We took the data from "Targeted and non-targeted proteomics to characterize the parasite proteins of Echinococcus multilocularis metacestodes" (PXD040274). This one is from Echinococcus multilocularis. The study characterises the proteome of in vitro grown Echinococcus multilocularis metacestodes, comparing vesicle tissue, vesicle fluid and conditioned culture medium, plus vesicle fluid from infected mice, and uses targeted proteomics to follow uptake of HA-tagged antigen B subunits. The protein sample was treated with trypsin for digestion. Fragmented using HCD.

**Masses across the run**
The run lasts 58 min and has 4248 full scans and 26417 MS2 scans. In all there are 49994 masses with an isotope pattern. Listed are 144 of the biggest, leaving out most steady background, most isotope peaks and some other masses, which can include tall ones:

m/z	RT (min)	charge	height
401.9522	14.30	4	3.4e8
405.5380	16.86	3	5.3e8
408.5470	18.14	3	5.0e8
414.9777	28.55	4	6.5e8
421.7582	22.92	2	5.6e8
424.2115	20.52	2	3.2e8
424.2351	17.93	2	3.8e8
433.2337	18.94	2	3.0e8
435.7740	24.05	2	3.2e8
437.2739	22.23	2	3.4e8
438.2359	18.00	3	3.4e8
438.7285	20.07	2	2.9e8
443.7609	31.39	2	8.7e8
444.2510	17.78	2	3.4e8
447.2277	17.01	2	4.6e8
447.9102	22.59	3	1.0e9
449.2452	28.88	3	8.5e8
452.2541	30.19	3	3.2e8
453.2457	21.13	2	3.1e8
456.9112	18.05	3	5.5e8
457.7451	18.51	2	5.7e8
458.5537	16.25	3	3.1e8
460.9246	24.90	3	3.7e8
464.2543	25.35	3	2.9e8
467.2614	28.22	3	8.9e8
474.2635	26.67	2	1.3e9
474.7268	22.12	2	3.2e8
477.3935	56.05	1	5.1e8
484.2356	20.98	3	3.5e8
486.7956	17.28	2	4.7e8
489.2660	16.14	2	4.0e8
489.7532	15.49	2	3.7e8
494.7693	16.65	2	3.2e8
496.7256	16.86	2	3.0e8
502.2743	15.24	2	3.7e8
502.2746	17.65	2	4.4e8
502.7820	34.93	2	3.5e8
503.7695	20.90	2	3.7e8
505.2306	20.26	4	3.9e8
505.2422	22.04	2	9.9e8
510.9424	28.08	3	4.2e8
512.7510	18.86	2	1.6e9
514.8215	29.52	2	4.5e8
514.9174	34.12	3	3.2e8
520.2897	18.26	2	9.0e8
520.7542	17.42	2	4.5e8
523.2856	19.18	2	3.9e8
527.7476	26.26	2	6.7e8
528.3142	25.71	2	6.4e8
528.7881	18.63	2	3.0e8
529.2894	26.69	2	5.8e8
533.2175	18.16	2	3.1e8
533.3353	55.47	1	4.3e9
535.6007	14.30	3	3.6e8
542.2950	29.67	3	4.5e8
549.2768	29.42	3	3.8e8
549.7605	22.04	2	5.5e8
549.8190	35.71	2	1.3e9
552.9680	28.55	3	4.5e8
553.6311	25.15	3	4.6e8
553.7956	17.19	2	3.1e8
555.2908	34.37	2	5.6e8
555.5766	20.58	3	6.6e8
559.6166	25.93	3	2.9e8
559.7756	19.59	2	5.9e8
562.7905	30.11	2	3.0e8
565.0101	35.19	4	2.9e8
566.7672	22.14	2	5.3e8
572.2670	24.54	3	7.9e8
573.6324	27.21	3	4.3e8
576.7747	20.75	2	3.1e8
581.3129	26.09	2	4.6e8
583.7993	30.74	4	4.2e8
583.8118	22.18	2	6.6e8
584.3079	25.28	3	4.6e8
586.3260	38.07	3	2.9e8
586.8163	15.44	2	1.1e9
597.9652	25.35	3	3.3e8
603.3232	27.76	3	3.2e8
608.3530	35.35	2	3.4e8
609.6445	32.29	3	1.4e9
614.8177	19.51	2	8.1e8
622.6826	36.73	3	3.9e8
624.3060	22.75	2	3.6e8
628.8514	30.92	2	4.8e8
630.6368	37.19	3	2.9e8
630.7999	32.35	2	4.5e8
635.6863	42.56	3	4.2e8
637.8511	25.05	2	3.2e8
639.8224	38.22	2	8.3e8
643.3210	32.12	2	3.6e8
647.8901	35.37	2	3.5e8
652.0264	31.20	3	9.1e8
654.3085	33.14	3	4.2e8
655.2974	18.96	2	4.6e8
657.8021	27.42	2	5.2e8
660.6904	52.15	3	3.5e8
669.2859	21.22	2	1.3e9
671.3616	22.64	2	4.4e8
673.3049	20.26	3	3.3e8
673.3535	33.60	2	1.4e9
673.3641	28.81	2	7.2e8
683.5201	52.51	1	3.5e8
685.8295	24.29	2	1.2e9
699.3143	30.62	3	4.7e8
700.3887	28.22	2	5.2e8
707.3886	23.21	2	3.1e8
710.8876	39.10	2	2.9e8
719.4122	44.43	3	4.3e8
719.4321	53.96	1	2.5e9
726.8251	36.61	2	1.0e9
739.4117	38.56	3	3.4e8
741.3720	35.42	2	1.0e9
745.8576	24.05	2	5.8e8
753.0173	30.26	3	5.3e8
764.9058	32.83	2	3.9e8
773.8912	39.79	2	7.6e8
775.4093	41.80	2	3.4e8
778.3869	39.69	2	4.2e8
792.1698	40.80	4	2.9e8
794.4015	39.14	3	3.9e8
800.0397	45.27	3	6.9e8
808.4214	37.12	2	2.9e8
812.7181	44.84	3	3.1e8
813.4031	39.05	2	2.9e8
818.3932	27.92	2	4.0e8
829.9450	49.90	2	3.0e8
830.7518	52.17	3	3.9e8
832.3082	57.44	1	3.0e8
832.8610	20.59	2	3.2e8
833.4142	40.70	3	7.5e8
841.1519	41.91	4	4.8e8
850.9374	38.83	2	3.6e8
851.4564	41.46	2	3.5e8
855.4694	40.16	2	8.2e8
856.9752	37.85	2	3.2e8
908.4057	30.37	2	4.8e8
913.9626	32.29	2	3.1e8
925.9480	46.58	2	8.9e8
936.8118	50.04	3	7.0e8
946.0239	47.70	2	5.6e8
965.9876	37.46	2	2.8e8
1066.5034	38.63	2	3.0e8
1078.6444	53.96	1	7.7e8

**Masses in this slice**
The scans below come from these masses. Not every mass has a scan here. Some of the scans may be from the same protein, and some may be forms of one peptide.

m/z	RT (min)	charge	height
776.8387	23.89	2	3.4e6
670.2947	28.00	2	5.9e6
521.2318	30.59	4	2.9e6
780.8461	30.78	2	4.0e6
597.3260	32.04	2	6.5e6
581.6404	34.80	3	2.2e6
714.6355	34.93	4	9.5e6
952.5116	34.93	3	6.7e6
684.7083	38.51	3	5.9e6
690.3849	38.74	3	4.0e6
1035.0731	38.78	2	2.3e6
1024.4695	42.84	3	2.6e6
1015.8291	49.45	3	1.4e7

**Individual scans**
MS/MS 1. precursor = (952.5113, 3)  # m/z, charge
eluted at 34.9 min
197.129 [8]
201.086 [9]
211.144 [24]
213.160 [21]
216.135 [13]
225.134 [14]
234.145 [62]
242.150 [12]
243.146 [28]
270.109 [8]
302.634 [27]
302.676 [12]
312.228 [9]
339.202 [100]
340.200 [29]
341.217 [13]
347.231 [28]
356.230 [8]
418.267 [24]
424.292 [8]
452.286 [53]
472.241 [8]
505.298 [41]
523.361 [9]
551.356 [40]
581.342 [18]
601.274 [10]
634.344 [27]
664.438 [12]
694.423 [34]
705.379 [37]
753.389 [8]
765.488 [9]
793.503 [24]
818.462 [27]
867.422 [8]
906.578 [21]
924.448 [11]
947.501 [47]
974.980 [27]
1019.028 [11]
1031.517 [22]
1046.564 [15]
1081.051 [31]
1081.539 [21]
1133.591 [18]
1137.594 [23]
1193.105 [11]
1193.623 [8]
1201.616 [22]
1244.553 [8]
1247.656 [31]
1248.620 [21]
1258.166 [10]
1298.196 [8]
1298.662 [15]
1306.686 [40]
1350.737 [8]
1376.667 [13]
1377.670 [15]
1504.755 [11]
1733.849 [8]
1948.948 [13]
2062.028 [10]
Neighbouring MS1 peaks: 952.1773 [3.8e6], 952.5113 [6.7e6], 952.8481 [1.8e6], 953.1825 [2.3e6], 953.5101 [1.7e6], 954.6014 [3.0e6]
Best hit: GGKPIQIVITNGGDKENSVELAESALSK picked at isotope +1 [0.99]
Protein: Atlastin 2 (EmuJ_000707700, A0A068Y8H2)
Ions assigned:
b7-NH3²⁺ 339.202
y2 234.145
int PIQI 452.286
y9 947.501
y5 505.298
y25²⁺ 1306.686
int PIQIV 551.356
y7 705.379
b7 694.423
y21²⁺ 1081.051
y12 1247.656
b4 340.200
b3 243.146
y3 347.231
y6 634.344
y8 818.462
y19²⁺ 974.980
int PI 211.144
b8 793.503
y4 418.267
y22²⁺ 1137.594
y23²⁺ 1201.616
y20²⁺ 1031.517
b9 906.578
int IV 213.160
y11 1133.591
b6 581.342
y10 1046.564
y13+i 1377.670
b3-H2O 225.134
y19 1948.948
y2-H2O 216.135
y13 1376.667
int QIV 341.217
int PIQIVI 664.438
int IQ 242.150
y23-NH3²⁺ 1193.105
b20²⁺ 1019.028
y18²⁺ 924.448
y24²⁺ 1258.166
y20 2062.028
int AE 201.086
y17 1733.849
y17²⁺ 867.422
b14 1350.737
y25-NH3²⁺ 1298.196

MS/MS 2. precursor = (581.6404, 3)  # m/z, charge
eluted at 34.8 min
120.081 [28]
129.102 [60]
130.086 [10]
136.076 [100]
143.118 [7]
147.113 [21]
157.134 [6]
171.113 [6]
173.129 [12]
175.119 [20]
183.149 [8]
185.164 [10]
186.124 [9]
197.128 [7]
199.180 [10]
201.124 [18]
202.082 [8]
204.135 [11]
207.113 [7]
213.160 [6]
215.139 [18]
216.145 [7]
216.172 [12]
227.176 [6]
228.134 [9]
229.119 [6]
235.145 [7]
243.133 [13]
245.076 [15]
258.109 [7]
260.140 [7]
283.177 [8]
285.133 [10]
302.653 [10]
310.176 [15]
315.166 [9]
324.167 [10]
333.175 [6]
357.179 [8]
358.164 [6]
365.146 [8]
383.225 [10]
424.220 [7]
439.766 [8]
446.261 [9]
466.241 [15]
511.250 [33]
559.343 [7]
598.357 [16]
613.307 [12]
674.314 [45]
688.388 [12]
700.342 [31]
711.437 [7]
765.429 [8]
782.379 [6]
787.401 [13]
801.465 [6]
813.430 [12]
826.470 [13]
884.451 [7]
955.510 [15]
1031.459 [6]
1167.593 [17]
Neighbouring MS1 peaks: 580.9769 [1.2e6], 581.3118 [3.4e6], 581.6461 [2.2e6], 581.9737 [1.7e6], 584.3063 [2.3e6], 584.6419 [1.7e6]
Best hit: KLVQEIDELYSNYK picked at isotope +1 [0.99]
Protein: Atlastin 2 (EmuJ_000707700, A0A068Y8H2)
Ions assigned:
imm. Y 136.076
y1-H2O 129.102
y5 674.314
y4 511.250
y1 147.113
b5 598.357
b8 955.510
y2 310.176
b7 826.470
y6 787.401
y1-NH3 130.086
int VQE 357.179
int YSN 365.146
y3 424.220
b6 711.437
int EID 358.164
y8 1031.459

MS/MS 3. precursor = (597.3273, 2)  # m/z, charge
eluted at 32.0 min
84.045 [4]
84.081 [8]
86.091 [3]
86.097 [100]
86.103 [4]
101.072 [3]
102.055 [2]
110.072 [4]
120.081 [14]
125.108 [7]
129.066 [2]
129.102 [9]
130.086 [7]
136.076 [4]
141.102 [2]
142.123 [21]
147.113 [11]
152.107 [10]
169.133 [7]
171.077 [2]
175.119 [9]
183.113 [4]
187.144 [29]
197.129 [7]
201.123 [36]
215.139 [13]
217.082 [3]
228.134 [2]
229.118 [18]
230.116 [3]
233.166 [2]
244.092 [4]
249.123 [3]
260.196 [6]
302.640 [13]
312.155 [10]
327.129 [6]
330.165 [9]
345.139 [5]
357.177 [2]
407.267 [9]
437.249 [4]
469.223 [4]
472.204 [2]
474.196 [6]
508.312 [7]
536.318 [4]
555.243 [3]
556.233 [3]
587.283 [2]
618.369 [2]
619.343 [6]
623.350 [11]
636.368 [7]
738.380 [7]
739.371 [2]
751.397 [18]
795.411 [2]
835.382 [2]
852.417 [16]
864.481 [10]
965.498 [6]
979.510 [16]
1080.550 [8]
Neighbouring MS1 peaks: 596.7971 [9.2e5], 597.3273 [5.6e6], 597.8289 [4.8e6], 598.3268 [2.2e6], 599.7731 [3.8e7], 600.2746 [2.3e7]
Best hit: LTDIDQTFLK [0.99]
Protein: Atlastin 2 (EmuJ_000707700, A0A068Y8H2)
Ions assigned:
imm. L/I 86.097
a2 187.144
y6 751.397
y8 979.510
imm. F 120.081
b2 215.139
y1 147.113
b3-H2O 312.155
y7 864.481
b3 330.165
y1-H2O 129.102
y3 407.267
y9 1080.550
imm. K-NH3 84.081
y5 636.368
y4 508.312
y1-NH3 130.086
b2-H2O 197.129
y2 260.196
y5-NH3 619.343
int DQT-H2O 327.129
int DQT 345.139
int DQ 244.092
imm. Q-NH3 84.045
int TD 217.082
int TF 249.123
imm. Q 101.072
int DIDQ 472.204
int IDQ 357.177
y5-H2O 618.369
Likely interfering peptide: DLLNDSVYVR/2 at m/z 597.31, with y1 175.119, b2 229.118, y3 437.249, y4 536.318, y5 623.350, y6 738.380, y7 852.417, y8 965.498

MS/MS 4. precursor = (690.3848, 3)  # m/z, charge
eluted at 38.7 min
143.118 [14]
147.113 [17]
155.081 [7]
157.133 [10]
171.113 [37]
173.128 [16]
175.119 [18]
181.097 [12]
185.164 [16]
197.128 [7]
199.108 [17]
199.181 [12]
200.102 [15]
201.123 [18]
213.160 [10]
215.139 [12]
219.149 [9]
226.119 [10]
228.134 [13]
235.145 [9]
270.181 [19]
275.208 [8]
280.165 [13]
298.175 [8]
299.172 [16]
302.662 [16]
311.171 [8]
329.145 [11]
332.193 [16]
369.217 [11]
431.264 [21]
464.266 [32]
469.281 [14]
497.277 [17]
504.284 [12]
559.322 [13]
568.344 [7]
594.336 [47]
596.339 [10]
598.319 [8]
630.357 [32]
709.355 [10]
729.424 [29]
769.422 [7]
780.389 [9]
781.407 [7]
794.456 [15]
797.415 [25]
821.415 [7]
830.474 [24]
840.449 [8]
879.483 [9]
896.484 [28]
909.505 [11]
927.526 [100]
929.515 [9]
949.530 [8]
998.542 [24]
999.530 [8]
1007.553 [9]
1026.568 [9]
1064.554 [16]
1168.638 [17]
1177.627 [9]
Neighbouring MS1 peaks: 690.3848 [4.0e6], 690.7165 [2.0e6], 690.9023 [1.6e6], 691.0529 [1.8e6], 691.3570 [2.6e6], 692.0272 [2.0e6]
Best hit: VAQGIVDNVFVPTVAQVGQK [0.99]
Protein: Atlastin 2 (EmuJ_000707700, A0A068Y8H2)
Ions assigned:
y9 927.526
b2 171.113
y9²⁺ 464.266
y6 630.357
y7 729.424
b9 896.484
b8 797.415
y8 830.474
y4 431.264
int TV 201.123
y1 147.113
int PT 199.108
y3 332.193
int TV-CO 173.128
b3 299.172
int AQ 200.102
b5 469.281
a2 143.118
int QV 228.134
y5²⁺ 280.165
y5 559.322
int PT-H2O 181.097
int VDN 329.145
int PTVAQV 596.339
b8-NH3 780.389
int VPT 298.175
b6 568.344
a8 769.422
int VP 197.128
Likely interfering peptide: IVGLGFSLPPPQR/2 at m/z 690.91, with y1 175.119, b2 213.160, b3 270.181, y5 594.336, y7 794.456, y9 998.542

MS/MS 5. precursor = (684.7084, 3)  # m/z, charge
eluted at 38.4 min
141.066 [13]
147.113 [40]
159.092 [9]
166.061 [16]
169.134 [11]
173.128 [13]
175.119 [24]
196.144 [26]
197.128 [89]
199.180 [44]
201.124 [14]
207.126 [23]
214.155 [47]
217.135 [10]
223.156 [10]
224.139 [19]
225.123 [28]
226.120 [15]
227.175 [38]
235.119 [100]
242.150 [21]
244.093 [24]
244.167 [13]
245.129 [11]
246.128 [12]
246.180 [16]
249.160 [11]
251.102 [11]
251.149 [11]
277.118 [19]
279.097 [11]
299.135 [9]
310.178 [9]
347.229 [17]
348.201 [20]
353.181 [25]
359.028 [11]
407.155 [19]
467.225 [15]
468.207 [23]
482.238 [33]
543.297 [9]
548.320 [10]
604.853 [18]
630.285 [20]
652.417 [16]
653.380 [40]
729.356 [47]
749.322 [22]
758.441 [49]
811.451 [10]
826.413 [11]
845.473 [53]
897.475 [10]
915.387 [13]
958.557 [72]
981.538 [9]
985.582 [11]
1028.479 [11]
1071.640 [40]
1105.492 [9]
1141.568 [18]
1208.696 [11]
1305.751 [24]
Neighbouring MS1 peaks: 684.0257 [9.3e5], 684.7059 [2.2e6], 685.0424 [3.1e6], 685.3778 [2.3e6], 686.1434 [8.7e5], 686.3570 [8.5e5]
Best hit: QLQDYVPHILSPSNLTVK [0.99]
Protein: Atlastin 2 (EmuJ_000707700, A0A068Y8H2)
Ions assigned:
int PH 235.119
int VP 197.128
y9 958.557
y8 845.473
y7 758.441
a2 214.155
b6-H2O 729.356
int IL-CO 199.180
y10 1071.640
y1 147.113
y12²⁺ 653.380
int IL 227.175
b8-H2O²⁺ 482.238
b2-NH3 225.123
b3-NH3 353.181
int QD 244.093
y12 1305.751
int PH-CO 207.126
b4-NH3 468.207
b2 242.150
int PHI 348.201
b5-H2O 630.285
b2-H2O 224.139
int QDY 407.155
y11²⁺ 604.853
y3 347.229
y2 246.180
b4-H2O 467.225
int LS 201.124
int LS-CO 173.128
int DY 279.097
y11 1208.696
int VP-CO 169.134
b7-H2O 826.413
int DY-CO 251.102
int HI 251.149
y16-NH3²⁺ 897.475
int HI-CO 223.156
int PHILS 548.320
int PSN 299.135

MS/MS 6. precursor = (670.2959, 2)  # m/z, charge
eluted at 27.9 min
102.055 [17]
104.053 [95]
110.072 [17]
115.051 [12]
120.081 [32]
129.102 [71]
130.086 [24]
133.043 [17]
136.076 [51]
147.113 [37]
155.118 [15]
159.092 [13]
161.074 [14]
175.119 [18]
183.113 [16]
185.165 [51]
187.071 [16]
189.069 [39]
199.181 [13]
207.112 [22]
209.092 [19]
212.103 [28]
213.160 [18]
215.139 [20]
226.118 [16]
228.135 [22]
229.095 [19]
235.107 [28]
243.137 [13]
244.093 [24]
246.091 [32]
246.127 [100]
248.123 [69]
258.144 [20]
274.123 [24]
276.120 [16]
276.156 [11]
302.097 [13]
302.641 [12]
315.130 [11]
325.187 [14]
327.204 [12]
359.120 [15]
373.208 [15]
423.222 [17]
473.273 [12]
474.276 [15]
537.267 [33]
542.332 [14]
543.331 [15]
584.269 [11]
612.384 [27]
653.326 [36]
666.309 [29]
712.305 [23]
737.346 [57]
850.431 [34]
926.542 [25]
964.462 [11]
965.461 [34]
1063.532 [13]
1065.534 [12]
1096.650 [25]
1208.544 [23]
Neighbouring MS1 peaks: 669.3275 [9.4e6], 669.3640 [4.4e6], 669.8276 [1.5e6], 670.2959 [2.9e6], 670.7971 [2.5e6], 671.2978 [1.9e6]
Best hit: MGGEDLAENFEK [0.99]
Protein: Atlastin 2 (EmuJ_000707700, A0A068Y8H2)
Ions assigned:
imm. M 104.053
y1-H2O 129.102
y6 737.346
b2 189.069
y1 147.113
y8 965.461
y7 850.431
y4 537.267
b3 246.091
imm. F 120.081
y5 666.309
int GGE 244.093
y1-NH3 130.086
y11 1208.544
y2-H2O 258.144
y3 423.222
imm. E 102.055
int GGED 359.120
a2 161.074
int GED 302.097
y2 276.156
int AEN 315.130

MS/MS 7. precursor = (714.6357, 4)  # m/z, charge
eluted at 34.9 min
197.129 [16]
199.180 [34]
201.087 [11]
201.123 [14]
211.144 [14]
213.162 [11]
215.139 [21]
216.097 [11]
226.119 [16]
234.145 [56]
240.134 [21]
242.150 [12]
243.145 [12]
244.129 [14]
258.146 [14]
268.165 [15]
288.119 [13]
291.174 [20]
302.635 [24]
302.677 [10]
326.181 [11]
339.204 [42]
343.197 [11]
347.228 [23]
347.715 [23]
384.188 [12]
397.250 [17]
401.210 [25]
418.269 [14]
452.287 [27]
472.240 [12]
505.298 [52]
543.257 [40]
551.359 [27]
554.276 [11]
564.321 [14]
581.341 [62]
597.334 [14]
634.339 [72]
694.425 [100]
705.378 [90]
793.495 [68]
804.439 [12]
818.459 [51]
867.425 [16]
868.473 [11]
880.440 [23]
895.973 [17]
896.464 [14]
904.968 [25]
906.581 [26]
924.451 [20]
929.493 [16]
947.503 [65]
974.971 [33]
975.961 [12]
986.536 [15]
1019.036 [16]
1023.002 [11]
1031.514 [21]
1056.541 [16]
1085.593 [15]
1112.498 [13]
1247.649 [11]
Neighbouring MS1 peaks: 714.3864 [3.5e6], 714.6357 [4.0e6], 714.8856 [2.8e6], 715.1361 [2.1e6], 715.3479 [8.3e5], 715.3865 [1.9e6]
Best hit: GGKPIQIVITNGGDKENSVELAESALSK picked at isotope +1 [0.99]
Protein: Atlastin 2 (EmuJ_000707700, A0A068Y8H2)
Ions assigned:
b7 694.425
y7 705.378
y6 634.339
b8 793.495
y9 947.503
b6 581.341
y2 234.145
y5 505.298
y8 818.459
b7-NH3²⁺ 339.204
y19²⁺ 974.971
int PIQI 452.287
b9 906.581
b18²⁺ 904.968
b7²⁺ 347.715
y3 347.228
int IT 215.139
y20²⁺ 1031.514
int KE-H2O 240.134
y18²⁺ 924.451
b6²⁺ 291.174
b18-H2O²⁺ 895.973
b8²⁺ 397.250
int IT-H2O 197.129
y9-H2O 929.493
y17²⁺ 867.425
b20²⁺ 1019.036
b3-NH3 226.119
b18-NH3²⁺ 896.464
int DK 244.129
y4-NH3²⁺ 201.123
int KE 258.146
y4 418.269
int PI 211.144
b6-NH3 564.321
int AES 288.119
int IQ 242.150
b3 243.145
b16²⁺ 804.439
y20-NH3²⁺ 1023.002
int AE 201.087
int TN 216.097
y12 1247.649

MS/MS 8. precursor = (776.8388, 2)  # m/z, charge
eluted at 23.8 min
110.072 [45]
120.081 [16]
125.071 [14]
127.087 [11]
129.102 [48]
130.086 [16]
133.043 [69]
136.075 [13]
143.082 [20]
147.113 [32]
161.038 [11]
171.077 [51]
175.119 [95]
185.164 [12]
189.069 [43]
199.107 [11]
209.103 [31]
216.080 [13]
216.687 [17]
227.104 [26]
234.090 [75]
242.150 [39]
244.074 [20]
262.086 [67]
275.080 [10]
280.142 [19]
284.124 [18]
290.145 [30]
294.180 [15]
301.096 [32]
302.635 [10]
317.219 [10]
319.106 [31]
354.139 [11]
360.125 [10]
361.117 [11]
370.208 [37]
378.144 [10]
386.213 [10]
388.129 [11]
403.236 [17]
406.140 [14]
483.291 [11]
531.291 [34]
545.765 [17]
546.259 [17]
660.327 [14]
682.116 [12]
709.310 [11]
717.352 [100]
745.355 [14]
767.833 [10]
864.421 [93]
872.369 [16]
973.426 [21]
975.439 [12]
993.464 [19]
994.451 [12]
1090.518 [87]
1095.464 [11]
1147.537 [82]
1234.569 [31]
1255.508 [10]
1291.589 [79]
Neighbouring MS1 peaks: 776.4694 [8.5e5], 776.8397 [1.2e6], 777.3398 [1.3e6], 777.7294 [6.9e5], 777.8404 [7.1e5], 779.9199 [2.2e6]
Best hit: C(cam)TGSGPEFGEQIDR [0.99]
Protein: Atlastin 2 (EmuJ_000707700, A0A068Y8H2)
Ions assigned:
y6 717.352
y1 175.119
y7 864.421
y9 1090.518
y10 1147.537
y12 1291.589
a2 234.090
a1 133.043
b2 262.086
int QI 242.150
y4 531.291
b3-H2O 301.096
b3 319.106
y11 1234.569
y2 290.145
int PE 227.104
b2-H2O 244.074
y8 993.464
int GPE 284.124
y9²⁺ 545.765
imm. F 120.081
b4 406.140
y5 660.327
int PE-CO 199.107
b4-H2O 388.129
a4 378.144
precursor-H2O²⁺ 767.833

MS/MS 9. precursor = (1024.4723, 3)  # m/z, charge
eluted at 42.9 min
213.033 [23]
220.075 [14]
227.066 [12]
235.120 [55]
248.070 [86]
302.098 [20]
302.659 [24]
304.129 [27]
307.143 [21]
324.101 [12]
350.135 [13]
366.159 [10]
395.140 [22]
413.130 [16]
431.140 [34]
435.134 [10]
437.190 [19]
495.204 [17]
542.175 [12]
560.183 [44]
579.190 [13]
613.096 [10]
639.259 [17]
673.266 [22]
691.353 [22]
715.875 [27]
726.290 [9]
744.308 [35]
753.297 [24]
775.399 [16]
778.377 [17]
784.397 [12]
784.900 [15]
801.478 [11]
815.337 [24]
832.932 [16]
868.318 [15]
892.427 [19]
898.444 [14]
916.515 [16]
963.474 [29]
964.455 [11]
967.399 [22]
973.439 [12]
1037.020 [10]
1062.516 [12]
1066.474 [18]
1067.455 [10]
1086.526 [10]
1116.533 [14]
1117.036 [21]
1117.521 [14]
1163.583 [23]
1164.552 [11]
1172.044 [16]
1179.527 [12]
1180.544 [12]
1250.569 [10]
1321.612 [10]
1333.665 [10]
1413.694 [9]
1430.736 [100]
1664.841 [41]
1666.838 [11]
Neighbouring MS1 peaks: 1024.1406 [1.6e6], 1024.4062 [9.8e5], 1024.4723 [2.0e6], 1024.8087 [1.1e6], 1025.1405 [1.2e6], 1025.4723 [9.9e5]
Best hit: SC(cam)FSDLQC(cam)YLMPHPGLTVANSPTFNGR picked at isotope +2 [0.95]
Protein: Atlastin 2 (EmuJ_000707700, A0A068Y8H2)
Ions assigned:
y14 1430.736
b2 248.070
int PH 235.120
y16 1664.841
y9 963.474
y14²⁺ 715.875
y11 1163.583
b3 395.140
y6 691.353
y20²⁺+i 1117.036
y8 892.427
y7 778.377
y15-H2O²⁺ 775.399
y16²⁺ 832.932
y21-NH3²⁺ 1172.044
y15²⁺+i 784.900
y20²⁺ 1116.533
y17²⁺ 898.444
a2 220.075
b5-H2O 579.190
int FSD 350.135
int C(cam)Y 324.101
y15²⁺ 784.397
y10 1062.516
y13 1333.665
int MPH 366.159
y14-NH3 1413.694

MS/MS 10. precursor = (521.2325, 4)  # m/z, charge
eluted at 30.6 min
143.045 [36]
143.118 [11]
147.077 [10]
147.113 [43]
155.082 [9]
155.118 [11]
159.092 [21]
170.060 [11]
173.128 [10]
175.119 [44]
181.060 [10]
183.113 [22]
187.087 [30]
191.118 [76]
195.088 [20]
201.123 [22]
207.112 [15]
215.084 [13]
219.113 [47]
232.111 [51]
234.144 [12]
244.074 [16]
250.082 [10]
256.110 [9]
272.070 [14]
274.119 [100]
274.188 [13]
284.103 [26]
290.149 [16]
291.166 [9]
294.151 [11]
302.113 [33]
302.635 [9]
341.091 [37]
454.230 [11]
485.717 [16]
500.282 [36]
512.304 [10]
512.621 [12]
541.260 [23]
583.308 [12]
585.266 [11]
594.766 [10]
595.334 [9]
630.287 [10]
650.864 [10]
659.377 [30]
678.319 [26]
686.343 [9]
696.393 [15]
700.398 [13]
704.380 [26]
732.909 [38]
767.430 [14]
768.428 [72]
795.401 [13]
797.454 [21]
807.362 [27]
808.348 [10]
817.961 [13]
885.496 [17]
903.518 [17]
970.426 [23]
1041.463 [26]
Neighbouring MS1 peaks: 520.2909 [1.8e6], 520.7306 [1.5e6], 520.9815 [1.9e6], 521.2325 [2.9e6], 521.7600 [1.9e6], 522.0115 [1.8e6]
Best hit: not identified

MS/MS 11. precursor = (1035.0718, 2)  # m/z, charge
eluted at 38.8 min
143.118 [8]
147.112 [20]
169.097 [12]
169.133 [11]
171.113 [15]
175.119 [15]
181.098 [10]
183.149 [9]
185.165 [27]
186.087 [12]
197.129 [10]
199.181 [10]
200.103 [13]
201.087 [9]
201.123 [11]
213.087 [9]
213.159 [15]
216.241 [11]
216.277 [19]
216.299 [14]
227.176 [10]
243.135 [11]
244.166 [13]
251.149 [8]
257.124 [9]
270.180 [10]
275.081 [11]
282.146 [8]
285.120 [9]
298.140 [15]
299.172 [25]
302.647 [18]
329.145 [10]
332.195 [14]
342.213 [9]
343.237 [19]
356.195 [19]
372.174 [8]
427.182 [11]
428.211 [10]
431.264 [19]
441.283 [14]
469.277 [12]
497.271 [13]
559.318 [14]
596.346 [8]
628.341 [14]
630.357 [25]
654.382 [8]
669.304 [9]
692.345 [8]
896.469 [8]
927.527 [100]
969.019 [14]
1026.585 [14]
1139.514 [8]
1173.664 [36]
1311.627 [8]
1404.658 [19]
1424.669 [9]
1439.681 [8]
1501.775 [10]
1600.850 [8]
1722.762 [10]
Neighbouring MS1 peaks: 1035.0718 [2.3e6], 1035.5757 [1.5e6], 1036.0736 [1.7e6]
The same neutral mass as scan 4, at another charge and at about the same time. Shared peaks include scan 4's b5, b9, y1, y3, y4, y5, y6 and y9.
Best hit: VAQGIVDNVFVPTVAQVGQK [0.99]
Protein: Atlastin 2 (EmuJ_000707700, A0A068Y8H2)
Ions assigned:
y9 927.527
y11 1173.664
b3 299.172
y6 630.357
y1 147.112
b4 356.195
y4 431.264
b2 171.113
y3 332.195
a5 441.283
y5 559.318
y10 1026.585
int PTVAQ 497.271
b5 469.277
int VDN 329.145
int VDNV 428.211
int GIV 270.180
y14 1501.775
int AQG 257.124
b9 896.469
b3-NH3 282.146
y15 1600.850
a2 143.118

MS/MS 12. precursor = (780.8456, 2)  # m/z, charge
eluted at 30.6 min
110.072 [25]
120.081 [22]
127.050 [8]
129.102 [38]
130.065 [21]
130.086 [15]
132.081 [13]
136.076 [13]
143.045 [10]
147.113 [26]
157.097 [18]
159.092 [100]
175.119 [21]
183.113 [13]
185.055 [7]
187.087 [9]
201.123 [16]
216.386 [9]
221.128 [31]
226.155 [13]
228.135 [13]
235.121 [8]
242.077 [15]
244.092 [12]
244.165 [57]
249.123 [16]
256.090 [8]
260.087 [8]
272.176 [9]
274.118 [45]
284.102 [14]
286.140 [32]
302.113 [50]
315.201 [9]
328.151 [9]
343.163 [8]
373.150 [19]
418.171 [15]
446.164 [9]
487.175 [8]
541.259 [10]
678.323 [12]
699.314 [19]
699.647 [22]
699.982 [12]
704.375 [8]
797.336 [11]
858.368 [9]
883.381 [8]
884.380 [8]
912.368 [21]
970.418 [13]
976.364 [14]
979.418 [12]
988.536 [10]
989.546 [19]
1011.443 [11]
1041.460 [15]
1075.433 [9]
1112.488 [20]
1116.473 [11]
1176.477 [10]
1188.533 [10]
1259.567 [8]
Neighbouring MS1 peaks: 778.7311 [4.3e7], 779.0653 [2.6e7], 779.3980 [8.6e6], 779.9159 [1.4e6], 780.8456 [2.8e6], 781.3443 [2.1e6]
Best hit: DWAFAYEHSYGSK [0.90]
Protein: Atlastin 2 (EmuJ_000707700, A0A068Y8H2)
Ions assigned:
imm. W 159.092
b2 302.113
a2 274.118
y1-H2O 129.102
y1 147.113
imm. H 110.072
imm. F 120.081
b3 373.150
y9 1041.460
y1-NH3 130.086
b2-H2O 284.102
imm. Y 136.076
y8 970.418
y6 678.323
y10 1188.533
y5 541.259
y11 1259.567
Likely interfering peptide: VGEVTVDM(ox)MYGGMR/2 at m/z 780.85, with b2 157.097, y1 175.119, b3 286.140, y8 976.364, y9 1075.433, y10 1176.477

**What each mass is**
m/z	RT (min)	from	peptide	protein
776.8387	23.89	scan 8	C(cam)TGSGPEFGEQIDR	Atlastin 2 (A0A068Y8H2)
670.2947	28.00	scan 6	MGGEDLAENFEK	Atlastin 2 (A0A068Y8H2)
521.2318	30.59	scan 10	unassigned	-
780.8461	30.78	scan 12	DWAFAYEHSYGSK	Atlastin 2 (A0A068Y8H2)
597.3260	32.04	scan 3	LTDIDQTFLK	Atlastin 2 (A0A068Y8H2)
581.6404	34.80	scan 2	KLVQEIDELYSNYK picked at isotope +1	Atlastin 2 (A0A068Y8H2)
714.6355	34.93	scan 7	GGKPIQIVITNGGDKENSVELAESALSK picked at isotope +1	Atlastin 2 (A0A068Y8H2)
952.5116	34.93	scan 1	GGKPIQIVITNGGDKENSVELAESALSK picked at isotope +1	Atlastin 2 (A0A068Y8H2)
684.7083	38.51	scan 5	QLQDYVPHILSPSNLTVK	Atlastin 2 (A0A068Y8H2)
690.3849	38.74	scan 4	VAQGIVDNVFVPTVAQVGQK	Atlastin 2 (A0A068Y8H2)
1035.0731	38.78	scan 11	VAQGIVDNVFVPTVAQVGQK	Atlastin 2 (A0A068Y8H2)
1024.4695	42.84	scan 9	SC(cam)FSDLQC(cam)YLMPHPGLTVANSPTFNGR picked at isotope +2	Atlastin 2 (A0A068Y8H2)
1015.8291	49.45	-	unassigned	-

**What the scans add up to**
- Scans 1, 2, 3, 4, 5, 6, 7, 8, 9, 11 and 12: 9 peptides of Atlastin 2 (EmuJ_000707700, A0A068Y8H2). These scans cover residues 5-32, 196-208, 237-291, 386-411 and 474-507 of its 519 residues.